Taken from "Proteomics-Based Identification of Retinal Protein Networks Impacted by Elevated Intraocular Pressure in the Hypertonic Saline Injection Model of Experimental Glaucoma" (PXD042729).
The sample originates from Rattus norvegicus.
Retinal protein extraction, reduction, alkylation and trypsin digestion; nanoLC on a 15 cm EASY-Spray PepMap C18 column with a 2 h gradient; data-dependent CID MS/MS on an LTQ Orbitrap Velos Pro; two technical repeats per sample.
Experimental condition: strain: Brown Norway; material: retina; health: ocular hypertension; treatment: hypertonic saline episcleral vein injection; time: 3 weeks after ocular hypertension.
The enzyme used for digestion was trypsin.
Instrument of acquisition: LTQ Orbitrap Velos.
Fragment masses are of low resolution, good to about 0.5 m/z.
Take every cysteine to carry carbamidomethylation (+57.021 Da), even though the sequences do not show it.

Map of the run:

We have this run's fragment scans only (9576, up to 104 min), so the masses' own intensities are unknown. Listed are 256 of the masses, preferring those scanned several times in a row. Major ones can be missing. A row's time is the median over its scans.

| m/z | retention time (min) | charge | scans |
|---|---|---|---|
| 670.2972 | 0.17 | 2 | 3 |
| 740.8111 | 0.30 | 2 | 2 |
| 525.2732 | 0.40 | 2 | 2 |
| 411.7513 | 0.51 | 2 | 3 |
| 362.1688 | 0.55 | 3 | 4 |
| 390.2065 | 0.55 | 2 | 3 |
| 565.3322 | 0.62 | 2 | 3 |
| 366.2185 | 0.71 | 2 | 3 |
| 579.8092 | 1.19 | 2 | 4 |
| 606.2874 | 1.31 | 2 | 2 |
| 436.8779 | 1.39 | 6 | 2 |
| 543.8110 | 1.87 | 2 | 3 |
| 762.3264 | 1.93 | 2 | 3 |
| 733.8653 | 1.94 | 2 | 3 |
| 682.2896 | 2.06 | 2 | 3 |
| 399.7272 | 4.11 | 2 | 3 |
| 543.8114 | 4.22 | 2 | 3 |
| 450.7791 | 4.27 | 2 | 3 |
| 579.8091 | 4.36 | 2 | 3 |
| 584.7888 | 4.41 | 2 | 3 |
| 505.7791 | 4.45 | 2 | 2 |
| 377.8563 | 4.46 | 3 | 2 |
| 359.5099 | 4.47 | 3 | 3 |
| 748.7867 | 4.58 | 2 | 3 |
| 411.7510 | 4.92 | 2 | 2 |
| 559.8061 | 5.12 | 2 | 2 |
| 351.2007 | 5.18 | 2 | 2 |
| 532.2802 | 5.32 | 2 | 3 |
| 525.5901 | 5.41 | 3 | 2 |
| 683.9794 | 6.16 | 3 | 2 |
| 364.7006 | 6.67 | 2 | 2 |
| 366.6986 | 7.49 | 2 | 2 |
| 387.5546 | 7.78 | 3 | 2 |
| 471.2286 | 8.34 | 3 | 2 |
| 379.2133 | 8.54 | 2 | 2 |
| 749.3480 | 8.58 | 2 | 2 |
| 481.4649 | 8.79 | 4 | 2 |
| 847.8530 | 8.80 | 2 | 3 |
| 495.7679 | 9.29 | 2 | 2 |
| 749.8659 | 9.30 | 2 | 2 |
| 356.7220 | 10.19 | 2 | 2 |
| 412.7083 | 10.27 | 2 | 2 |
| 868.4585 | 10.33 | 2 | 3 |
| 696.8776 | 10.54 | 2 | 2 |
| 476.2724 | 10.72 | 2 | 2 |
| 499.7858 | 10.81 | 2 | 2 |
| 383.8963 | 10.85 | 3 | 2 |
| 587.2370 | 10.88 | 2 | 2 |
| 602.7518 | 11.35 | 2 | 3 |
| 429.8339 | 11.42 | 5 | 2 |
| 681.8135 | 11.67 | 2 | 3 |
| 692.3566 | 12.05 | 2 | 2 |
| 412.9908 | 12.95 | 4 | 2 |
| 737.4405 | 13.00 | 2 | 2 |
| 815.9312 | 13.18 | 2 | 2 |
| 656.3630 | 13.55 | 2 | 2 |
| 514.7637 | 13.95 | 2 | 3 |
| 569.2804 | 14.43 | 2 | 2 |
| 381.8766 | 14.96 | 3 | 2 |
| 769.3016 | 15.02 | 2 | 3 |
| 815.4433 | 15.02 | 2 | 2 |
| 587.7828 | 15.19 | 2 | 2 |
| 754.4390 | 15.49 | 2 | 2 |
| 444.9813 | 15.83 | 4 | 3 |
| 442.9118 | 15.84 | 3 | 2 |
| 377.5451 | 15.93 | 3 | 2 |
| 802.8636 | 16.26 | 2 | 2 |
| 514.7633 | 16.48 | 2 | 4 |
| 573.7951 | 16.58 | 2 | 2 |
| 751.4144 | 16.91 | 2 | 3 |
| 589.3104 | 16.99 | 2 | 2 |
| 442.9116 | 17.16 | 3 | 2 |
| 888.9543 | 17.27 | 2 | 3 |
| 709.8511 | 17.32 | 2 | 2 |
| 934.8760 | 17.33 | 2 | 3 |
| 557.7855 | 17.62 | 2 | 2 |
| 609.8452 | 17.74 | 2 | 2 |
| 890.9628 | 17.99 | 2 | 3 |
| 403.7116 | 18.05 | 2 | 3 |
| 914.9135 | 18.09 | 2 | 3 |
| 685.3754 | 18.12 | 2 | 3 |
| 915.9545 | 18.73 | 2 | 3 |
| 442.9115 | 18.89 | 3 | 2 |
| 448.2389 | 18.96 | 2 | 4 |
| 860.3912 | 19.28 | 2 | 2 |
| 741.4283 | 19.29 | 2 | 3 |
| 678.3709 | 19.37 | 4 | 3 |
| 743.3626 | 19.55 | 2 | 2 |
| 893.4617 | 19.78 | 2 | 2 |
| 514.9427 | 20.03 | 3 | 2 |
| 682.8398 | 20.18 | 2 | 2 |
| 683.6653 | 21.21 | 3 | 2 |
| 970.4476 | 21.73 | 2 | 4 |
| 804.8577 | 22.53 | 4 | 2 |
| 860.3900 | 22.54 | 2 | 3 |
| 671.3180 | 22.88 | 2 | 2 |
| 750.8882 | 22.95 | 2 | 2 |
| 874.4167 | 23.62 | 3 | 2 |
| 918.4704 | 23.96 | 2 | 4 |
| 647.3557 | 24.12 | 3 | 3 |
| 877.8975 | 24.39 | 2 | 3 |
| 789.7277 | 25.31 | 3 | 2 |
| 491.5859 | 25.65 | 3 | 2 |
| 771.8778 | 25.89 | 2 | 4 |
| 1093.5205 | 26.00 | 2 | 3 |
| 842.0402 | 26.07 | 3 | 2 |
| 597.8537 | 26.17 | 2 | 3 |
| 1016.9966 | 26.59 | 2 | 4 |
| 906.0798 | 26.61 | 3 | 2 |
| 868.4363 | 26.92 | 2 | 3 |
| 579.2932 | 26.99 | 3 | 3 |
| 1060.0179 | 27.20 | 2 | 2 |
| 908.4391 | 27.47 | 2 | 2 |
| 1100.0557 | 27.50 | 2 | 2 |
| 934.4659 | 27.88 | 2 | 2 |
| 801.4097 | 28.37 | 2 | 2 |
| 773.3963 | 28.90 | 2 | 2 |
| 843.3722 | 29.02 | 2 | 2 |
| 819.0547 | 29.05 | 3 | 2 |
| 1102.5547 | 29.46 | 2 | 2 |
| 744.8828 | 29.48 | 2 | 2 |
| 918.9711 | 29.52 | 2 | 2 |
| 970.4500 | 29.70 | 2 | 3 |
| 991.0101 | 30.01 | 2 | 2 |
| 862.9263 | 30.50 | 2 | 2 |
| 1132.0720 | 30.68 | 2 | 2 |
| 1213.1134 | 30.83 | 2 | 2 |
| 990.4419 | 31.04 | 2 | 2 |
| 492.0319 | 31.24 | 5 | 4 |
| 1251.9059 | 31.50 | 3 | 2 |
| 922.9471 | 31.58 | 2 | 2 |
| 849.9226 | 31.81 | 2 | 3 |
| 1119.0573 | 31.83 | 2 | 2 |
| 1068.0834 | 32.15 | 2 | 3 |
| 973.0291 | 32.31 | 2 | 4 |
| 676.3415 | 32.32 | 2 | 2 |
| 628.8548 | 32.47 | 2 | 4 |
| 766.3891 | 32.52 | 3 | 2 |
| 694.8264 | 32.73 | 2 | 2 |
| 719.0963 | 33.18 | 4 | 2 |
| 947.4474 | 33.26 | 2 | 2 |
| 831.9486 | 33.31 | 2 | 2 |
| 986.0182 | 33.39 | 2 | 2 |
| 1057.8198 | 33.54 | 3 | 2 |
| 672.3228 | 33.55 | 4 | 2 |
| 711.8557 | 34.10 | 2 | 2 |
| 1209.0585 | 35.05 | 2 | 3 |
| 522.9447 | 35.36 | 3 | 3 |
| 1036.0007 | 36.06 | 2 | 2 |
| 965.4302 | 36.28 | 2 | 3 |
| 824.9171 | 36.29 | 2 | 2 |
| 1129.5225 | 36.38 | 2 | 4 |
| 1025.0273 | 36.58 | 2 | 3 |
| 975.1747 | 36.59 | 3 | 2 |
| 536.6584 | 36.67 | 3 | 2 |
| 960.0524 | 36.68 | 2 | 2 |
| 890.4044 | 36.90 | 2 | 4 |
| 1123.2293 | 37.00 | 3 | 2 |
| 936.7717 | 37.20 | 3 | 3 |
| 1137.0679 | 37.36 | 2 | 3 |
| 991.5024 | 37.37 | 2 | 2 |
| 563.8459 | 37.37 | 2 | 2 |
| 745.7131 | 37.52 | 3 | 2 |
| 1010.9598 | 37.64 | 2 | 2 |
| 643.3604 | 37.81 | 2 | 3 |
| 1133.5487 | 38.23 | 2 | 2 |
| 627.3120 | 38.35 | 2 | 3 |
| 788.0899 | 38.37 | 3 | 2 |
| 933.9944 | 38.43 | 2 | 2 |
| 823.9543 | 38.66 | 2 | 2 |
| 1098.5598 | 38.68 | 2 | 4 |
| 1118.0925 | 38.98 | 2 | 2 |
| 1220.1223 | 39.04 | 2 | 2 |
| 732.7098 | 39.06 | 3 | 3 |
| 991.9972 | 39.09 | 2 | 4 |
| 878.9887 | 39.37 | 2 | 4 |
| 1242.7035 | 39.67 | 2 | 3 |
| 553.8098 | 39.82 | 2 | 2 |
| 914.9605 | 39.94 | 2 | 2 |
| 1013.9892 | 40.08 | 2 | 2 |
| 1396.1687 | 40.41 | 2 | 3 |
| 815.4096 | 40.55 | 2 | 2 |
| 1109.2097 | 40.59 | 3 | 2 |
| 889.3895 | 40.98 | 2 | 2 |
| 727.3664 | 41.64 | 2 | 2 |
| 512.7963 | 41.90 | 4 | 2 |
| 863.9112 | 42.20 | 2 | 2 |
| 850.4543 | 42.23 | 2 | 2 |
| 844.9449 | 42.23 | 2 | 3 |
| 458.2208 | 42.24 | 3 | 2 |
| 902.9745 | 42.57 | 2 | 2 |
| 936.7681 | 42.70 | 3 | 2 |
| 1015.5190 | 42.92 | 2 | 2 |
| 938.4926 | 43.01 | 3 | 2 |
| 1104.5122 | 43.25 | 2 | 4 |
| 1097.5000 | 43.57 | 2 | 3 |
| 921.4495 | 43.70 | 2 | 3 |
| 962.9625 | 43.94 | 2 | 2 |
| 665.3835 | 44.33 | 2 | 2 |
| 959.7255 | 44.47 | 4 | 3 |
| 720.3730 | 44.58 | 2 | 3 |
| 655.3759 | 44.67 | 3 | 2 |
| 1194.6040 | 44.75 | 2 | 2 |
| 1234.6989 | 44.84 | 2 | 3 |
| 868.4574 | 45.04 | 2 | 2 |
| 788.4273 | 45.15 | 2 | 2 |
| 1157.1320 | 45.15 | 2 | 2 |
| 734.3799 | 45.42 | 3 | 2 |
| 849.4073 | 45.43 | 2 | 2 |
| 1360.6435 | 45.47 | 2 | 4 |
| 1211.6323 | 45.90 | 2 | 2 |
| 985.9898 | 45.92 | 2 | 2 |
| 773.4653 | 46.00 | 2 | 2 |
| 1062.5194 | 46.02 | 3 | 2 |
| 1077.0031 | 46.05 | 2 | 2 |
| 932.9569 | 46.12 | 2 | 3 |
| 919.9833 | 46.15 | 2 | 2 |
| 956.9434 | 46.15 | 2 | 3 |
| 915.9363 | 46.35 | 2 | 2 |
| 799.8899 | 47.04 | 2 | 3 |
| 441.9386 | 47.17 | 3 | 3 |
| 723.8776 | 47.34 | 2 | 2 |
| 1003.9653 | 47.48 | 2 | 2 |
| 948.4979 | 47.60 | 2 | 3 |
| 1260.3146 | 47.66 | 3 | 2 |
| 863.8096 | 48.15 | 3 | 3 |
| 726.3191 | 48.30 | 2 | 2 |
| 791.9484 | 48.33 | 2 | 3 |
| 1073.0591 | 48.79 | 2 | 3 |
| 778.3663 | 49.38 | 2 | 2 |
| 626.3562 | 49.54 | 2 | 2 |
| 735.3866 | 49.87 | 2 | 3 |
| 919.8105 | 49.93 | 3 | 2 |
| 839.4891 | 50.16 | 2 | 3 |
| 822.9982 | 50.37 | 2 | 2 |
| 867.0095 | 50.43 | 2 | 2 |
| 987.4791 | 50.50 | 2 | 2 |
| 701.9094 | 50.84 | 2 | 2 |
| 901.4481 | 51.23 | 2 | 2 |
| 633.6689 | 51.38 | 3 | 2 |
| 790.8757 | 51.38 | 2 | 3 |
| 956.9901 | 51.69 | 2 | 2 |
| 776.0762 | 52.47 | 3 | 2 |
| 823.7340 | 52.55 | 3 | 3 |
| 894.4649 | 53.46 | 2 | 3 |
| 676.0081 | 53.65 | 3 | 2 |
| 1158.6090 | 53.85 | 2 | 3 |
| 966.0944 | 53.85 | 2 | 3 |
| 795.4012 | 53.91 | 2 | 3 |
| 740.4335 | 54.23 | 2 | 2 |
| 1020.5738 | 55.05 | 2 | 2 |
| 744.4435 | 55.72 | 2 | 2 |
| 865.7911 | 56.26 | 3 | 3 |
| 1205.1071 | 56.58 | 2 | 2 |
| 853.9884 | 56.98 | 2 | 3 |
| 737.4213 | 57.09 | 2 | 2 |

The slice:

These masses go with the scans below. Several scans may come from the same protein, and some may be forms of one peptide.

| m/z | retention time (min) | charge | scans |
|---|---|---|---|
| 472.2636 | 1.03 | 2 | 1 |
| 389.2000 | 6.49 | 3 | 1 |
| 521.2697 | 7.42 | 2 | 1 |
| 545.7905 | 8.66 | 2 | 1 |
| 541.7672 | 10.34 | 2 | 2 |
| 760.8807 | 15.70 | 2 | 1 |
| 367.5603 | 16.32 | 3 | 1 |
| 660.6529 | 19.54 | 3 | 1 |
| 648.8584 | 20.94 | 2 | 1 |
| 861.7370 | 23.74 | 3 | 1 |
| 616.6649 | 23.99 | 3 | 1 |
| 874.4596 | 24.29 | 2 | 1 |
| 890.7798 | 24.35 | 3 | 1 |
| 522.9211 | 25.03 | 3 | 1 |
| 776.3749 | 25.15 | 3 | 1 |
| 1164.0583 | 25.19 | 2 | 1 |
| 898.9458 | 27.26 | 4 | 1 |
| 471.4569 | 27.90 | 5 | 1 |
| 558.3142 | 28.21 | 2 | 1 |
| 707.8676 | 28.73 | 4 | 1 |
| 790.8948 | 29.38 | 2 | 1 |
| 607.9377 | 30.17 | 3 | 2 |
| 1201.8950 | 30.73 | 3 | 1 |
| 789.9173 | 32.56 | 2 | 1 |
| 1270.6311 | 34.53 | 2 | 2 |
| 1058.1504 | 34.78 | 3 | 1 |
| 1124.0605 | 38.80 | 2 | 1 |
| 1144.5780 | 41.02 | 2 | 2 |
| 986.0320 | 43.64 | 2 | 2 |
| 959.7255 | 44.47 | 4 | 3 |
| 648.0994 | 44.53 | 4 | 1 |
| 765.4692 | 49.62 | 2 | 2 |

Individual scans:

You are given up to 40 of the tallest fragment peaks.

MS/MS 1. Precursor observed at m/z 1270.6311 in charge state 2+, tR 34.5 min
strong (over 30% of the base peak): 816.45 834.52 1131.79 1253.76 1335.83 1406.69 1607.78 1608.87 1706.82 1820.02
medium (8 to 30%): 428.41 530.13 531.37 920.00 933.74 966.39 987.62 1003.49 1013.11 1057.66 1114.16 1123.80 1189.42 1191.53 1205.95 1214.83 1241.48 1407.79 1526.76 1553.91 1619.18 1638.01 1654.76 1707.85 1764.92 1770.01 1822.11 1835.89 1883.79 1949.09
Peaks accounted for: 428.41: y4, 987.62: y9, 1335.83: y12 +SCT, 1406.69: y13 +A, 1607.78: y15 +SN, 1706.82: y16 +V, 1820.02: y17 +I, 1131.79: y21++, 1189.42: y22++ +D, 834.52: b7, 933.74: b8 +V, 1205.95: b11 +SNA, 1553.91: b14 +SCT, 1654.76: b15 +T, 816.45: b7-H2O, 1003.49: b9-NH3, 1638.01: b15-NH3, 1407.79: y13 13C, 1608.87: y15 13C, 1707.85: y16 13C
Possible sequences:
  YDNSLKIVSNASCTTNCLAPLAK (0.90)

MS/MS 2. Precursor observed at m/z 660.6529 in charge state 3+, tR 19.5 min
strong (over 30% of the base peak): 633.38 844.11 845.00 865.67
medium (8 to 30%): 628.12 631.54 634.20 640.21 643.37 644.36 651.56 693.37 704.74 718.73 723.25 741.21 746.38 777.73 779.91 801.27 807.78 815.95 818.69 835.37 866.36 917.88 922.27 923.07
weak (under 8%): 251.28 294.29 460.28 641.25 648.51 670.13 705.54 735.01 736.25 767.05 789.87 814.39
Peaks accounted for: 294.29: y2 +FK, 644.36: y10++, 815.95: y13++ +EVD, 865.67: y14++ +V, 922.27: y15++ +L, 251.28: b2 +HL, 693.37: b6, 640.21: b11++, 704.74: b12++ +E, 844.11: b14++ +YD, 917.88: b15++ +F, 631.54: b11-H2O++
Possible sequences:
  HLVEVDSSRQQEYDFK (0.99)

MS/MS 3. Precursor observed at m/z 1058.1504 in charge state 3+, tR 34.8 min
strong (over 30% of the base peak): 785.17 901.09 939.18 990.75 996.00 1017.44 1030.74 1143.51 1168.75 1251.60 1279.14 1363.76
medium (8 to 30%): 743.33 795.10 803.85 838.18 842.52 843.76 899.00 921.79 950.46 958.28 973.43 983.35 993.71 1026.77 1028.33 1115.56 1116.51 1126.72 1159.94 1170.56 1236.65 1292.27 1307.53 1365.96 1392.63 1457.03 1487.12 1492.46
Peaks accounted for: no assignments
Possible sequences: unassigned

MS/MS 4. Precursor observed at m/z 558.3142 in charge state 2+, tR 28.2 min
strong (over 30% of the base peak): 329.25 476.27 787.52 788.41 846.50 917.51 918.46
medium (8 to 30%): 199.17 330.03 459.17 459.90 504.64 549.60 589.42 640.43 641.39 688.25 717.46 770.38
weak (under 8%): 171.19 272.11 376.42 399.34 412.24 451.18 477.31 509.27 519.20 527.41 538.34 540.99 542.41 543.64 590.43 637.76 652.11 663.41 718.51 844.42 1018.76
Peaks accounted for: 272.11: y2 +PR, 329.25: y3 +G, 476.27: y4 +F, 589.42: y5 +L, 717.46: y6 +Q, 846.50: y7 +E, 917.51: y8 +A, 199.17: b2 +VV, 399.34: b4 +AE, 527.41: b5 +Q, 640.43: b6 +L, 787.52: b7 +F, 844.42: b8 +G, 509.27: b5-H2O, 770.38: b7-NH3, 171.19: a2, 459.17: y8++ or y4-NH3, 549.60: precursor-H2O++, 477.31: y4 13C, 590.43: y5 13C, 718.51: y6 13C, 788.41: b7 13C, 918.46: y8 13C
Possible sequences:
  VVAEQLFGPR (0.99)

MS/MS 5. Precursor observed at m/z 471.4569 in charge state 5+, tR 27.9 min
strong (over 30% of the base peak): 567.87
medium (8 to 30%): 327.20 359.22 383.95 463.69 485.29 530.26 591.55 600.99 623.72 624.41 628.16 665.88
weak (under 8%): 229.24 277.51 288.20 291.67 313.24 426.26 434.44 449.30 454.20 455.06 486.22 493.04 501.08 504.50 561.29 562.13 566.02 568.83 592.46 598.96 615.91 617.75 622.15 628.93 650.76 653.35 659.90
Peaks accounted for: 288.20: y2 +LR, 359.22: y3 +A, 530.26: y14+++, 567.87: y15+++ +L, 485.29: b4, 653.35: b6 +PA, 327.20: b6++, 383.95: b7++ +L, 628.16: b17+++, 665.88: b18+++ +I, 591.55: b11++ or y16+++, 486.22: b4 13C
Possible sequences:
  PHSYPALSAEQKKELSDIALR (0.98)

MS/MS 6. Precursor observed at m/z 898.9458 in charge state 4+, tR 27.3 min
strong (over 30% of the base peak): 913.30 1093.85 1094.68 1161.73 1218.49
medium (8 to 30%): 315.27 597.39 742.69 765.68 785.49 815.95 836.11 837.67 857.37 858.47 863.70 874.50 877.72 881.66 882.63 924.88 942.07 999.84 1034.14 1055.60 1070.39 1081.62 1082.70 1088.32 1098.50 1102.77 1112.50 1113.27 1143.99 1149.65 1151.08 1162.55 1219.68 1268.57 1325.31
Peaks accounted for: 315.27: y3 +PAK, 597.39: y7, 857.37: y9 +ME, 742.69: y15++, 1082.70: y22++, 1055.60: b22++, 1112.50: b23++ +I, 765.68: b24+++ +A, 999.84: b30+++, 1093.85: b34+++, 1149.65: b36+++ +PA, 858.47: y9 13C
Possible sequences:
  SLDGAAAAESTDRSPRPTSAPAIAQSQVMEGPGAPAK (0.60)

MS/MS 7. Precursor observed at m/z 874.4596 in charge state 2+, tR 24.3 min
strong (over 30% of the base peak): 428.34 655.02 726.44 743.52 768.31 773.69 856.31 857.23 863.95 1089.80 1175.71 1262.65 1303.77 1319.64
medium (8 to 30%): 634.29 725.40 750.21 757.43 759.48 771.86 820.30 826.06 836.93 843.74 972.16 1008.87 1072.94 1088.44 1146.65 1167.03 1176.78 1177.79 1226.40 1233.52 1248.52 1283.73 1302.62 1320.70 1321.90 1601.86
Peaks accounted for: 428.34: y4, 1088.44: y10, 1175.71: y11 +S, 1262.65: y12 +S, 768.31: y15++ +SNA, 1248.52: b12, 1319.64: b13 +A, 1302.62: b13-NH3, 1176.78: y11 13C, 1320.70: b13 13C
Possible sequences:
  IVSNASSTTNCLAPLAK at M+1 (0.90)

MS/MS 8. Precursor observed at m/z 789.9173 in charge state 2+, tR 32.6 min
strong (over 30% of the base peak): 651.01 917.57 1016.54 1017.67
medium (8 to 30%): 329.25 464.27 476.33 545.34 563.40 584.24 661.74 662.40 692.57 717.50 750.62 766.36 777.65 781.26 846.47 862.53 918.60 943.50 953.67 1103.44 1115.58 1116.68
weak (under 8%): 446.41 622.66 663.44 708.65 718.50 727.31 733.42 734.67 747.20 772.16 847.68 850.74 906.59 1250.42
Relative to scan 4, this peptide measures about 463.21 Da heavier. The peaks in common include scan 4's y3, y4, y6, y7 and y8. Moved by the same mass: that scan's b2 to 662.40 (b6 here), b4 to 862.53 (b8 here).
Peaks accounted for: 329.25: y3 +GPR, 476.33: y4 +F, 717.50: y6 +QL, 846.47: y7 +E, 917.57: y8 +A, 1016.54: y9 +V, 1115.58: y10 +V, 622.66: y11++ +K, 651.01: y12++ +G, 708.65: y13++ +D, 464.27: b4, 563.40: b5 +V, 662.40: b6 +V, 733.42: b7 +A, 862.53: b8 +E, 446.41: b4-H2O, 545.34: b5-H2O, 781.26: precursor-H2O++, 663.44: b6 13C, 718.50: y6 13C, 918.60: y8 13C, 1017.67: y9 13C
Possible sequences:
  YDGKVVAEQLFGPR (0.99)

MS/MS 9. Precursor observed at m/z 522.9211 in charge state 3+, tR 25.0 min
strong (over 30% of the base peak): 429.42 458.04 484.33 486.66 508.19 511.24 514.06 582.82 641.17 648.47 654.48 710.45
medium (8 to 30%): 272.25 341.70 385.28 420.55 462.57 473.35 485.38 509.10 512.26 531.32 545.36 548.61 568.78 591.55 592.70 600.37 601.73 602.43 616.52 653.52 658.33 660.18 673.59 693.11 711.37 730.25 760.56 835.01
Peaks accounted for: 272.25: y2 +PR, 385.28: y3 +L, 600.37: y5 +SQ, 760.56: y6 +C, 429.42: y7++ +P, 458.04: y8++ +G, 531.32: y9++ +F, 653.52: b6, 710.45: b7 +G, 484.33: b9++ +PC, 648.47: b12++ +SQL, 582.82: b11-H2O++, 711.37: b7 13C
Possible sequences:
  DHGPVFGPCSQLPR (0.99)

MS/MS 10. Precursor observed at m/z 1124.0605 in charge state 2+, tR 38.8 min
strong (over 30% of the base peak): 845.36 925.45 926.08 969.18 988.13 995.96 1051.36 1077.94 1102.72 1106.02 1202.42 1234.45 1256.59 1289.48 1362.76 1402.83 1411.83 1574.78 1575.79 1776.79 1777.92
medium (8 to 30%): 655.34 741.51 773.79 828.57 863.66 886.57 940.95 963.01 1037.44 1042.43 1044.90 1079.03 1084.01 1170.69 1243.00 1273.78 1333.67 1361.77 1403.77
Peaks accounted for: 886.57: y8, 1202.42: y12, 1289.48: y13 +S, 1402.83: y14 +L, 1574.78: y16 +GD, 925.45: y18++ +KF, 969.18: y19++ +S, 845.36: b7, 1361.77: b13, 1776.79: b17, 655.34: b5-H2O, 828.57: b7-NH3, 1333.67: a13, 1403.77: y14 13C
Possible sequences:
  YFSKFGDLSSASAIMGNPQVK (0.99)

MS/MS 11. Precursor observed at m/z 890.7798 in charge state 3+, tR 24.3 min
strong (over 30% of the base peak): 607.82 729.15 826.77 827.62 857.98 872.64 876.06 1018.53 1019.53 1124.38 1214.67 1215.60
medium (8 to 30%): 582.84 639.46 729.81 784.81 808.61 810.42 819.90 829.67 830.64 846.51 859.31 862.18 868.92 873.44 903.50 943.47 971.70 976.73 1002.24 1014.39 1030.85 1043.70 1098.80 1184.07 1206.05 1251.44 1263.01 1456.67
Peaks accounted for: 846.51: y8, 903.50: y9 +G, 1018.53: y10 +N(+0.98), 943.47: y18++, 810.42: y23+++, 826.77: b15++, 1206.05: b23++, 1263.01: b24++ +L, 607.82: y12++ or b11++, 729.15: y14++ or b13++, 1214.67: y12 or b11, 1456.67: b13 or y14, 1019.53: y10 13C
Possible sequences:
  LQKQDGDRDSALEPVN(+0.98)GEVTDAALK (0.85)

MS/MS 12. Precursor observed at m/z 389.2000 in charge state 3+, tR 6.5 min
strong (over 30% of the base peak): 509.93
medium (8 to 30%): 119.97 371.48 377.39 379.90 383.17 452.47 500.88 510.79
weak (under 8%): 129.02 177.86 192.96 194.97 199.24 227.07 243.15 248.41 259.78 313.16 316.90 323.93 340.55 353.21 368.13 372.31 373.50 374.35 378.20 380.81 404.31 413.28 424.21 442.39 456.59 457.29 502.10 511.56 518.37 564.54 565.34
Peaks accounted for: 509.93: y10++, 500.88: y10-H2O++, 383.17: precursor-H2O+++, 119.97: Imm-F
Possible sequences:
  FNGTVKAEDGK (0.80)

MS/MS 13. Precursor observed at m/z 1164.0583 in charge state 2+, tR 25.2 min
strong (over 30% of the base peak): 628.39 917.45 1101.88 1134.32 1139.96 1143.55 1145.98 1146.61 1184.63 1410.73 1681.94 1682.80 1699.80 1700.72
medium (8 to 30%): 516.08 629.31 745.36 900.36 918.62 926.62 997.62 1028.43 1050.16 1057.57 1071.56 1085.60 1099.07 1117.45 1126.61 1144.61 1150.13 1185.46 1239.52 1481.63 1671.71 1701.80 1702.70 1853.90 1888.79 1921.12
Peaks accounted for: 628.39: y6, 917.45: y8 +CE, 1143.55: y10 +PE, 1481.63: y14, 1701.80: y16 +YG, 1085.60: b11, 1184.63: b12 +V, 1410.73: b14 +PE, 1699.80: b16 +CE, 1853.90: b18 +PG, 900.36: y8-NH3, 1028.43: y9-H2O, 997.62: b10-NH3, 1682.80: b16-NH3, 1057.57: a11, 629.31: y6 13C, 918.62: y8 13C, 1144.61: y10 13C, 1185.46: b12 13C, 1700.72: b16 13C, 1702.70: y16 13C
Possible sequences:
  RPVSGEYGPAAVPECEPGLGER (0.90)

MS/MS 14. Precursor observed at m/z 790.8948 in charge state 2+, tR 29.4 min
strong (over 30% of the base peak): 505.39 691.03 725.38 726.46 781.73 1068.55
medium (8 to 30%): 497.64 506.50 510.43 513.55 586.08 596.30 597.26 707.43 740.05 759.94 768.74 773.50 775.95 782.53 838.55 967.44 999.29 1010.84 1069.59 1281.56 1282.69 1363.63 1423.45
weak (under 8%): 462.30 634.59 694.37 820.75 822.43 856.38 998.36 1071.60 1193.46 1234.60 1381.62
Peaks accounted for: 510.43: y4, 725.38: y6 +SQ, 838.55: y7 +I, 967.44: y8 +E, 1068.55: y9 +T, 1281.56: y11 +NV, 691.03: y12++ +V, 856.38: b8, 1071.60: b10 +SQ, 1234.60: b11 +Y, 1363.63: b12 +E, 707.43: y6-H2O, 596.30: b6-H2O, 781.73: precursor-H2O++, 726.46: y6 13C, 1069.59: y9 13C, 1282.69: y11 13C
Possible sequences:
  EAVNVTEISQYEAK (0.99)

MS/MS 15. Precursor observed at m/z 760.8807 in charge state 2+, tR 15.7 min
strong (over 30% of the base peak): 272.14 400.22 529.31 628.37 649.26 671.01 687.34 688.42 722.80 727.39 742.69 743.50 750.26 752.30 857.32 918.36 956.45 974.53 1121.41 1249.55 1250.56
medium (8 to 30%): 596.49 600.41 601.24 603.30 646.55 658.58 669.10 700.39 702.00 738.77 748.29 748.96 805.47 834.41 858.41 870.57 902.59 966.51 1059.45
Peaks accounted for: 272.14: y2 +PR, 400.22: y3 +Q, 529.31: y4 +E, 600.41: y5 +A, 687.34: y6 +S, 857.32: y8 +VA, 956.45: y9 +V, 834.41: b9, 1121.41: b12 +SAE, 1249.55: b13 +Q, 688.42: y6 13C, 858.41: y8 13C
Possible sequences:
  TSTTSSVVASAEQPR (0.99)

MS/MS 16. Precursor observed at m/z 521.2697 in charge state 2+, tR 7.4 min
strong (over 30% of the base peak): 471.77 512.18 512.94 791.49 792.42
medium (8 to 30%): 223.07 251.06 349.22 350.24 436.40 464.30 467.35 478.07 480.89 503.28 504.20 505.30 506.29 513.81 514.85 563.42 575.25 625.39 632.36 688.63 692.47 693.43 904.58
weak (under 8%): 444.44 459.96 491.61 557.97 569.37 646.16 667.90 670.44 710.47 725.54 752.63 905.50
Peaks accounted for: 349.22: y3 +SSR, 464.30: y4 +D, 563.42: y5 +V, 692.47: y6 +E, 791.49: y7 +V, 904.58: y8 +L, 693.43: b6, 512.18: precursor-H2O++, 792.42: y7 13C, 905.50: y8 13C
Possible sequences:
  HLVEVDSSR (0.99)

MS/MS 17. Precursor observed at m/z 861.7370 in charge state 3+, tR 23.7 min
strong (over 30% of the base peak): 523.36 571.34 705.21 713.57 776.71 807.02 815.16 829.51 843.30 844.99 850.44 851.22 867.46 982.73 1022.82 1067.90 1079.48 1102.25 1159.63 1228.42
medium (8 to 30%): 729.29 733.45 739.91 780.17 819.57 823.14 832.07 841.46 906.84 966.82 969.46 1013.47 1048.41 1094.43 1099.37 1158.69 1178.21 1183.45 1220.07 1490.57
Peaks accounted for: 713.57: y12++, 969.46: y16++, 1099.37: y18++ +ME, 733.45: y18+++, 776.71: y19+++ +E, 1228.42: y20++ +Q, 523.36: b8++, 1158.69: b9 +I, 906.84: b14++, 1102.25: b18++, 1183.45: b19++ +Y, 829.51: b13-H2O++
Possible sequences:
  KQEMERNEIPFLCHSSTDYAK (0.70)

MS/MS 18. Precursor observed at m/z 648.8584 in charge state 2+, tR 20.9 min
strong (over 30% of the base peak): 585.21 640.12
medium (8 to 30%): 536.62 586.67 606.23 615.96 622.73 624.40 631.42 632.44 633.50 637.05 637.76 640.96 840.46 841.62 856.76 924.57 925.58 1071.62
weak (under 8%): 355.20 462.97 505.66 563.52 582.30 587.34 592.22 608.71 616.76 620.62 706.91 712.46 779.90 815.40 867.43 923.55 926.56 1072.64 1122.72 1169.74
Peaks accounted for: no assignments
Possible sequences: unknown

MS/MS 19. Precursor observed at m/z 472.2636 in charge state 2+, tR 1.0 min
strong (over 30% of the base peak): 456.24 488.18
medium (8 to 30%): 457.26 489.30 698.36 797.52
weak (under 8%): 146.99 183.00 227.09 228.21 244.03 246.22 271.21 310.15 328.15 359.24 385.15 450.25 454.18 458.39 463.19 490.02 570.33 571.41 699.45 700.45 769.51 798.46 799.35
Peaks accounted for: 146.99: y1 +K, 359.24: y3 +LV, 456.24: y4 +P, 700.45: y6 +ED, 244.03: b2 +SR, 488.18: b4 +ED, 698.36: b6 +PL, 797.52: b7 +V, 769.51: a7, 457.26: y4 13C, 489.30: b4 13C, 699.45: b6 13C, 798.46: b7 13C
Possible sequences:
  SREDPLVK (0.99)

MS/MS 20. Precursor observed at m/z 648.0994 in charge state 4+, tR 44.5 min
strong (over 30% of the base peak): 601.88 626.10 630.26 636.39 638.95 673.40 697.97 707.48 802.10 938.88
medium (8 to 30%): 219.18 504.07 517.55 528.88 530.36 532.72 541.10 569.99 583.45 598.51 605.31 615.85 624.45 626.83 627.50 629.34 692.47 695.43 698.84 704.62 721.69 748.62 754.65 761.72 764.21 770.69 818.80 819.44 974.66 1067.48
Peaks accounted for: 569.99: y9++, 819.44: y14++, 938.88: y17++ +PAA, 974.66: y18++ +A, 707.48: y20+++ +TA, 697.97: b14++, 695.43: b7-H2O, 624.45: b13-H2O++ or b6-H2O
Possible sequences:
  QDLLTAAPAAEIAEGLN(+0.98)LHTIRDR (0.65)
  QDLLTAAPAAEIAEGLNLHTIR(+0.98)DR (0.05)
  QDLLTAAPAAEIAEGLNLHTIRDR at M+1 (0.05)

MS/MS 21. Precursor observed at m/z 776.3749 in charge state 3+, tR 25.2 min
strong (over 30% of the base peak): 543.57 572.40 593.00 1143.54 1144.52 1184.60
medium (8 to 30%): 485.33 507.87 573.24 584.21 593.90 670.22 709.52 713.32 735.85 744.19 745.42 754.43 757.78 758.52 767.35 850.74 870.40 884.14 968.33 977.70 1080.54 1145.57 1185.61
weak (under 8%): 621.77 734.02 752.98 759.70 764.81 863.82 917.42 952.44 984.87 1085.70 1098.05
The same neutral mass as scan 13, at another charge and at about the same time. The peaks in common include that scan's b11, b12, y8 and y10.
Peaks accounted for: 917.42: y8, 1143.54: y10 +PE, 572.40: y10++, 621.77: y11++ +V, 507.87: b10++, 1085.70: b11 +A, 543.57: b11++, 1184.60: b12 +V, 593.00: b12++, 850.74: b16++, 1144.52: y10 13C, 1185.61: b12 13C
Possible sequences:
  RPVSGEYGPAAVPECEPGLGER (0.90)

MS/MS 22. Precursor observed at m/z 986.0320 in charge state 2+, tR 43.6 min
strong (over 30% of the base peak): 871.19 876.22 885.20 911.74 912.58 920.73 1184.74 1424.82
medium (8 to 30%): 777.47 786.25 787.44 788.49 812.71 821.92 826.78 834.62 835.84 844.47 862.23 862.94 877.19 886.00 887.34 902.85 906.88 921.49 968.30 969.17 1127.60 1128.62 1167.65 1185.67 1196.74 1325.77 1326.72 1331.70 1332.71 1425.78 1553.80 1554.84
Relative to scan 4, the neutral mass is about 855.44 Da heavier. The peaks in common include scan 4's b7 and b8. Shifted by that mass: scan 4's y2 to 1127.60 (y10 here), y3 to 1184.74 (y11 here), y4 to 1331.70 (y12 here).
Peaks accounted for: 1127.60: y10, 1184.74: y11 +G, 1331.70: y12 +F, 787.44: b7, 844.47: b8 +G, 1196.74: b11 +PRV, 1325.77: b12 +E, 1424.82: b13 +V, 1553.80: b14 +E, 777.47: b14++, 834.62: b15++ +N, 885.20: b16++ +T, 920.73: b17++ +A, 1167.65: y11-NH3, 788.49: b7 13C, 1128.62: y10 13C, 1185.67: y11 13C, 1326.72: b12 13C, 1332.71: y12 13C, 1425.78: b13 13C
Possible sequences:
  VVAEQLFGPRVEVENTAL (0.99)

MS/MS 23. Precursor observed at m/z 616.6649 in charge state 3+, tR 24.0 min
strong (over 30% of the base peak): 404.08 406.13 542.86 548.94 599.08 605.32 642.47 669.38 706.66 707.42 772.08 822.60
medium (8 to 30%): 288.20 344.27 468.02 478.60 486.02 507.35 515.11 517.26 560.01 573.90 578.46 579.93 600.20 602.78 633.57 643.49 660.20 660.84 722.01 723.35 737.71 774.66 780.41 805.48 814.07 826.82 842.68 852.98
Peaks accounted for: 344.27: y6++, 507.35: y9++ +GLR, 542.86: y10++ +A, 578.46: y11++ +A, 642.47: y12++ +Q, 706.66: y13++ +Q, 772.08: y14++ +M, 515.11: y14+++, 822.60: y15++ +T, 548.94: y15+++, 288.20: b3-H2O, 722.01: b14-H2O++, 842.68: b16-H2O++
Possible sequences:
  GFTMQQAAGLRPSDLKK (0.99)

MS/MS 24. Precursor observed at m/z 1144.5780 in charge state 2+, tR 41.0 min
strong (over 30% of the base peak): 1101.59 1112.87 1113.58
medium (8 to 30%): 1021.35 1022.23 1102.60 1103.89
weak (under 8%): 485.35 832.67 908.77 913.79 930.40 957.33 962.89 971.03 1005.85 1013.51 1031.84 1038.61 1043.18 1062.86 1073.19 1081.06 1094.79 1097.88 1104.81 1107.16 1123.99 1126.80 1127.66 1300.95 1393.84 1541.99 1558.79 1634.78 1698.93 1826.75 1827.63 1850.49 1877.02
Peaks accounted for: 832.67: y7, 1031.84: y9 +AQ, 1300.95: y11 +LR, 908.77: y15++, 1101.59: b9, 1698.93: b14, 1021.35: b17++ +QLT, 1102.60: b9 13C
Possible sequences:
  M(+15.99)VPEEEQELRAQLEQLTTK (0.90)

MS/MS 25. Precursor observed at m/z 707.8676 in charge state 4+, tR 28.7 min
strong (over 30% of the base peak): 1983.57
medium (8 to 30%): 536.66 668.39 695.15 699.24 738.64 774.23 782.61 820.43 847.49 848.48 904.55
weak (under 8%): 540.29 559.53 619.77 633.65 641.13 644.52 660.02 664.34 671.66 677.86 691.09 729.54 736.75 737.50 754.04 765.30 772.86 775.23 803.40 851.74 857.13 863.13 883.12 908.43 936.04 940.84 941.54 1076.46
Peaks accounted for: 536.66: y10++, 644.52: y12++ +SE, 695.15: y13++ +T, 738.64: y14++ +S, 774.23: y15++ +A, 847.49: y16++ +F, 883.12: y17++ +A, 940.84: y18++ +D, 736.75: y21+++ +SLK, 782.61: y22+++ +H, 820.43: y23+++ +I, 908.43: b17++, 729.54: y14-H2O++, 803.40: b7-H2O, 668.39: b12-H2O++
Possible sequences:
  ELQIHSLKDAFASTSEGPEKTPVSTR (0.99)

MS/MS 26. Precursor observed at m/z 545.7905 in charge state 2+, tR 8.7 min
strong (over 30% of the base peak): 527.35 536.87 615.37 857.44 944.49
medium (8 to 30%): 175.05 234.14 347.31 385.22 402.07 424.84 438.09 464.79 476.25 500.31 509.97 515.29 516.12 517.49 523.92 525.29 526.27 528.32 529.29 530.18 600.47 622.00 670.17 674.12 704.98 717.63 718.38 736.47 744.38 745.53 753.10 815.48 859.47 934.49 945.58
Peaks accounted for: 234.14: y2 +SK, 347.31: y3 +L, 476.25: y4 +E, 934.49: y8, 615.37: b5, 744.38: b6 +E, 857.44: b7 +L, 944.49: b8 +S, 815.48: y7-H2O, 536.87: precursor-H2O++, 945.58: b8 13C
Possible sequences:
  RTVEEELSK (0.95)

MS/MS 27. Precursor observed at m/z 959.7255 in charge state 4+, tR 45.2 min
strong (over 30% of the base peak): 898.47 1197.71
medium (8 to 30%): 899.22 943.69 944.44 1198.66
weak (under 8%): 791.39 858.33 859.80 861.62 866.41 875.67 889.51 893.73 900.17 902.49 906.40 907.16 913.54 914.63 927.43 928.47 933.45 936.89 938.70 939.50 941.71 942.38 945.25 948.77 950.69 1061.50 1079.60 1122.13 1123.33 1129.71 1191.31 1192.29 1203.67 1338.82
Peaks accounted for: 1061.50: y9, 898.47: y16++, 1197.71: y31+++, 1338.82: b23++, 944.44: y25-H2O+++
Possible sequences:
  M(+15.99)VPEEEQELRAQLEQLTTKDHGPVFGPCSQLPR (0.90)

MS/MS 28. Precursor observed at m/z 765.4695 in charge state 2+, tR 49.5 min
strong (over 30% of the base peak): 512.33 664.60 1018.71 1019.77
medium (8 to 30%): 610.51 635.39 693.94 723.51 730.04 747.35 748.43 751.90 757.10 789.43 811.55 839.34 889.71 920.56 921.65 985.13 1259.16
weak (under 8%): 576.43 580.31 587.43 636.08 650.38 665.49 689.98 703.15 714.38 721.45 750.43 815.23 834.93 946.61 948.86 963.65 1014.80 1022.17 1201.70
Peaks accounted for: 610.51: y5, 723.51: y6 +L, 921.65: y8 +VV, 1018.71: y9 +P, 664.60: y12++ +PVL, 512.33: b5, 920.56: b9, 789.43: b8-H2O, 1019.77: y9 13C
Possible sequences:
  MAPVLPVVLPLQPR (0.90)

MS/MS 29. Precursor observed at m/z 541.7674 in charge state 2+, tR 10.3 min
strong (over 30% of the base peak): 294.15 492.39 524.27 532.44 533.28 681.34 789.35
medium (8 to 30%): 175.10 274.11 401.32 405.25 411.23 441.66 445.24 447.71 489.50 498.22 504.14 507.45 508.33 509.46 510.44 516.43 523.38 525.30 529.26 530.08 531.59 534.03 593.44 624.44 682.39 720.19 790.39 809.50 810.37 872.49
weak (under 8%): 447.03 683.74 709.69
Peaks accounted for: 294.15: y2 +FK, 624.44: y6, 681.34: y7 +G, 809.50: y8 +K, 405.25: y8++, 274.11: b2 +SW, 789.35: b8, 498.22: b5-H2O, 532.44: precursor-H2O++, 682.39: y7 13C, 790.39: b8 13C
Possible sequences:
  SWKGGTGDFK (0.95)

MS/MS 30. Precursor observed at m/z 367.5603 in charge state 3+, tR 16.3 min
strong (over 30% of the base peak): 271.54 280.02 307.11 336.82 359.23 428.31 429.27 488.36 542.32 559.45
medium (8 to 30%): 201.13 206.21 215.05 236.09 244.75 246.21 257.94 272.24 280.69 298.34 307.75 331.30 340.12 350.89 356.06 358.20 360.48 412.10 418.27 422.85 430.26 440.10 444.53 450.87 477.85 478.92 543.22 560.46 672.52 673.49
Peaks accounted for: 246.21: y2 +VK, 359.23: y3 +L, 488.36: y4 +E, 244.75: y4++, 559.45: y5 +A, 280.02: y5++, 672.52: y6 +L, 336.82: y6++, 422.85: y8++ +TA, 358.20: b3 +KQT, 429.27: b4 +A, 542.32: b5 +L, 307.11: b6++ +A, 428.31: b8++ +EL, 298.34: b6-H2O++, 477.85: b9++ or y9-H2O++, 430.26: b4 13C, 560.46: y5 13C, 673.49: y6 13C
Possible sequences:
  KQTALAELVK (0.99)

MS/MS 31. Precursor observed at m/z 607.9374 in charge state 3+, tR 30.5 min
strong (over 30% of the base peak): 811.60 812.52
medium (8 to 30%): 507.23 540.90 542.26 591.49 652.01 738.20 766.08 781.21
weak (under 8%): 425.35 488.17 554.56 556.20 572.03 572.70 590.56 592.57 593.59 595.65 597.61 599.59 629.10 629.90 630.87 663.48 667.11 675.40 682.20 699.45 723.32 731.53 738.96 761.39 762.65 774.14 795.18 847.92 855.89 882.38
Peaks accounted for: 652.01: y10++, 811.60: y13++ +M(+15.99)GD, 507.23: b9++, 738.20: b7 or y12++
Possible sequences:
  TVM(+15.99)GDFAQFVDKCCK (0.90)

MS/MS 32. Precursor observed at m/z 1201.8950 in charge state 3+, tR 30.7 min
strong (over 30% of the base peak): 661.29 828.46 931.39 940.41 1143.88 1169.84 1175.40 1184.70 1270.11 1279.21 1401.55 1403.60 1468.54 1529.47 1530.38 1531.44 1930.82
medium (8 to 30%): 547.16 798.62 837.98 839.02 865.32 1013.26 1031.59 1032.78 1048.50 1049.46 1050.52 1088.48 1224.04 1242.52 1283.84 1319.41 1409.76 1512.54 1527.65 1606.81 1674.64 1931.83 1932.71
Peaks accounted for: 661.29: y6, 1319.41: y12, 1175.40: y21++, 1409.76: y25++, 940.41: b10, 1930.82: b18, 1529.47: b28++, 1143.88: b32+++, 1527.65: y14-NH3, 1048.50: y10 or y19++, 1088.48: y20-NH3++ or y20-H2O++, 1931.83: b18 13C
Possible sequences:
  LTSGQGLEGPWERPPPLDEPQRDGNSEDQGEGR (0.90)

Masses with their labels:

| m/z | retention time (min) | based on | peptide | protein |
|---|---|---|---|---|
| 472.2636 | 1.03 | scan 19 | SREDPLVK | Gngt1 |
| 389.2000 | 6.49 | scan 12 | FNGTVKAEDGK (uncertain) | Gapdh (or a close relative), if the peptide is right |
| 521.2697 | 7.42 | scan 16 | HLVEVDSSR | Lmnb2 |
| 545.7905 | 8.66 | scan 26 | RTVEEELSK | Ppp1r2 |
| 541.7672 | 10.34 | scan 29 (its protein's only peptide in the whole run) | SWKGGTGDFK | Bcat1 (rests on one peptide) |
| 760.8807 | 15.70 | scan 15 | TSTTSSVVASAEQPR | Ppp1r2 |
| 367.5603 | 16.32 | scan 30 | KQTALAELVK | Alb |
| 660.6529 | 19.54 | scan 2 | HLVEVDSSRQQEYDFK | Lmnb2 |
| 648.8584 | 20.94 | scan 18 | no label | - |
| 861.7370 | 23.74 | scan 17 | KQEMERNEIPFLCHSSTDYAK (uncertain) | Fam169a, if the peptide is right |
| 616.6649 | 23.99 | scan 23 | GFTMQQAAGLRPSDLKK | Rlbp1 |
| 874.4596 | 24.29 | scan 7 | IVSNASSTTNCLAPLAK at M+1 | a variant or close relative of Gapdh |
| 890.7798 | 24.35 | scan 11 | LQKQDGDRDSALEPVN(+0.98)GEVTDAALK | Fam169a |
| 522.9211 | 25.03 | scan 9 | DHGPVFGPCSQLPR | Rlbp1 |
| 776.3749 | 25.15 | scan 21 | RPVSGEYGPAAVPECEPGLGER | Fam169a |
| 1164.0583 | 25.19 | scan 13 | RPVSGEYGPAAVPECEPGLGER | Fam169a |
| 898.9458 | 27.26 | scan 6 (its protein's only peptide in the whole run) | SLDGAAAAESTDRSPRPTSAPAIAQSQVMEGPGAPAK (uncertain) | Epb41, if the peptide is right (rests on one peptide) |
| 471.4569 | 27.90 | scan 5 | PHSYPALSAEQKKELSDIALR | Aldoc |
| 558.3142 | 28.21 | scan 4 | VVAEQLFGPR | Rlbp1 |
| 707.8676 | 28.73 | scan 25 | ELQIHSLKDAFASTSEGPEKTPVSTR | Fam169a |
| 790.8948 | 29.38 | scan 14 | EAVNVTEISQYEAK | Fam169a |
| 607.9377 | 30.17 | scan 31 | TVM(+15.99)GDFAQFVDKCCK | Alb |
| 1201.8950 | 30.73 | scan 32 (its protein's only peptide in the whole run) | LTSGQGLEGPWERPPPLDEPQRDGNSEDQGEGR | Ppp1r1b (rests on one peptide) |
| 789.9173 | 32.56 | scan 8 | YDGKVVAEQLFGPR | Rlbp1 |
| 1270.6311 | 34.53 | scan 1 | YDNSLKIVSNASCTTNCLAPLAK | Gapdh |
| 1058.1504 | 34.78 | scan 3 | no label | - |
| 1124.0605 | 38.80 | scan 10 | YFSKFGDLSSASAIMGNPQVK | Hemoglobin subunit beta-2 (P11517) (or a close relative) |
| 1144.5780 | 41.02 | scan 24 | M(+15.99)VPEEEQELRAQLEQLTTK | Rlbp1 |
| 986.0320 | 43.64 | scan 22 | VVAEQLFGPRVEVENTAL | Rlbp1 |
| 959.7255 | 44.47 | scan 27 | M(+15.99)VPEEEQELRAQLEQLTTKDHGPVFGPCSQLPR | Rlbp1 |
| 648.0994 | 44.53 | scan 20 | QDLLTAAPAAEIAEGLN(+0.98)LHTIRDR (uncertain) | Arl3, if the peptide is right |
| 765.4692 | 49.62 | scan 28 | MAPVLPVVLPLQPR | Rom1 |

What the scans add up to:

- Scans 1 and 7: 2 peptides of Glyceraldehyde-3-phosphate dehydrogenase (Gapdh, P04797) or of its close relatives. Scan 12 may belong here too.
- Scans 2 and 16: 2 peptides of Lamin B2 (Lmnb2, A0A8I5ZMS1). These scans cover residues 236-251 of its 585 residues.
- Scans 4, 8, 9, 22, 23, 24 and 27: 7 peptides of Retinaldehyde-binding protein 1 (Rlbp1, A6JC48). These scans cover residues 10-42, 206-222 and 296-317 of its 317 residues.
- Scans 11, 13, 14, 21 and 25: 4 peptides of Family with sequence similarity 169, member A (Fam169a, A0A8I6G2A6). These scans cover residues 264-299, 303-328 and 414-438 of its 666 residues. Scan 17 may belong here too.
- Scans 15 and 26: 2 peptides of Protein phosphatase inhibitor 2 (Ppp1r2, P50411). These scans cover residues 19-42 of its 205 residues.
- Scans 30 and 31: 2 peptides of Albumin (Alb, P02770). These scans cover residues 549-558 and 570-584 of its 608 residues.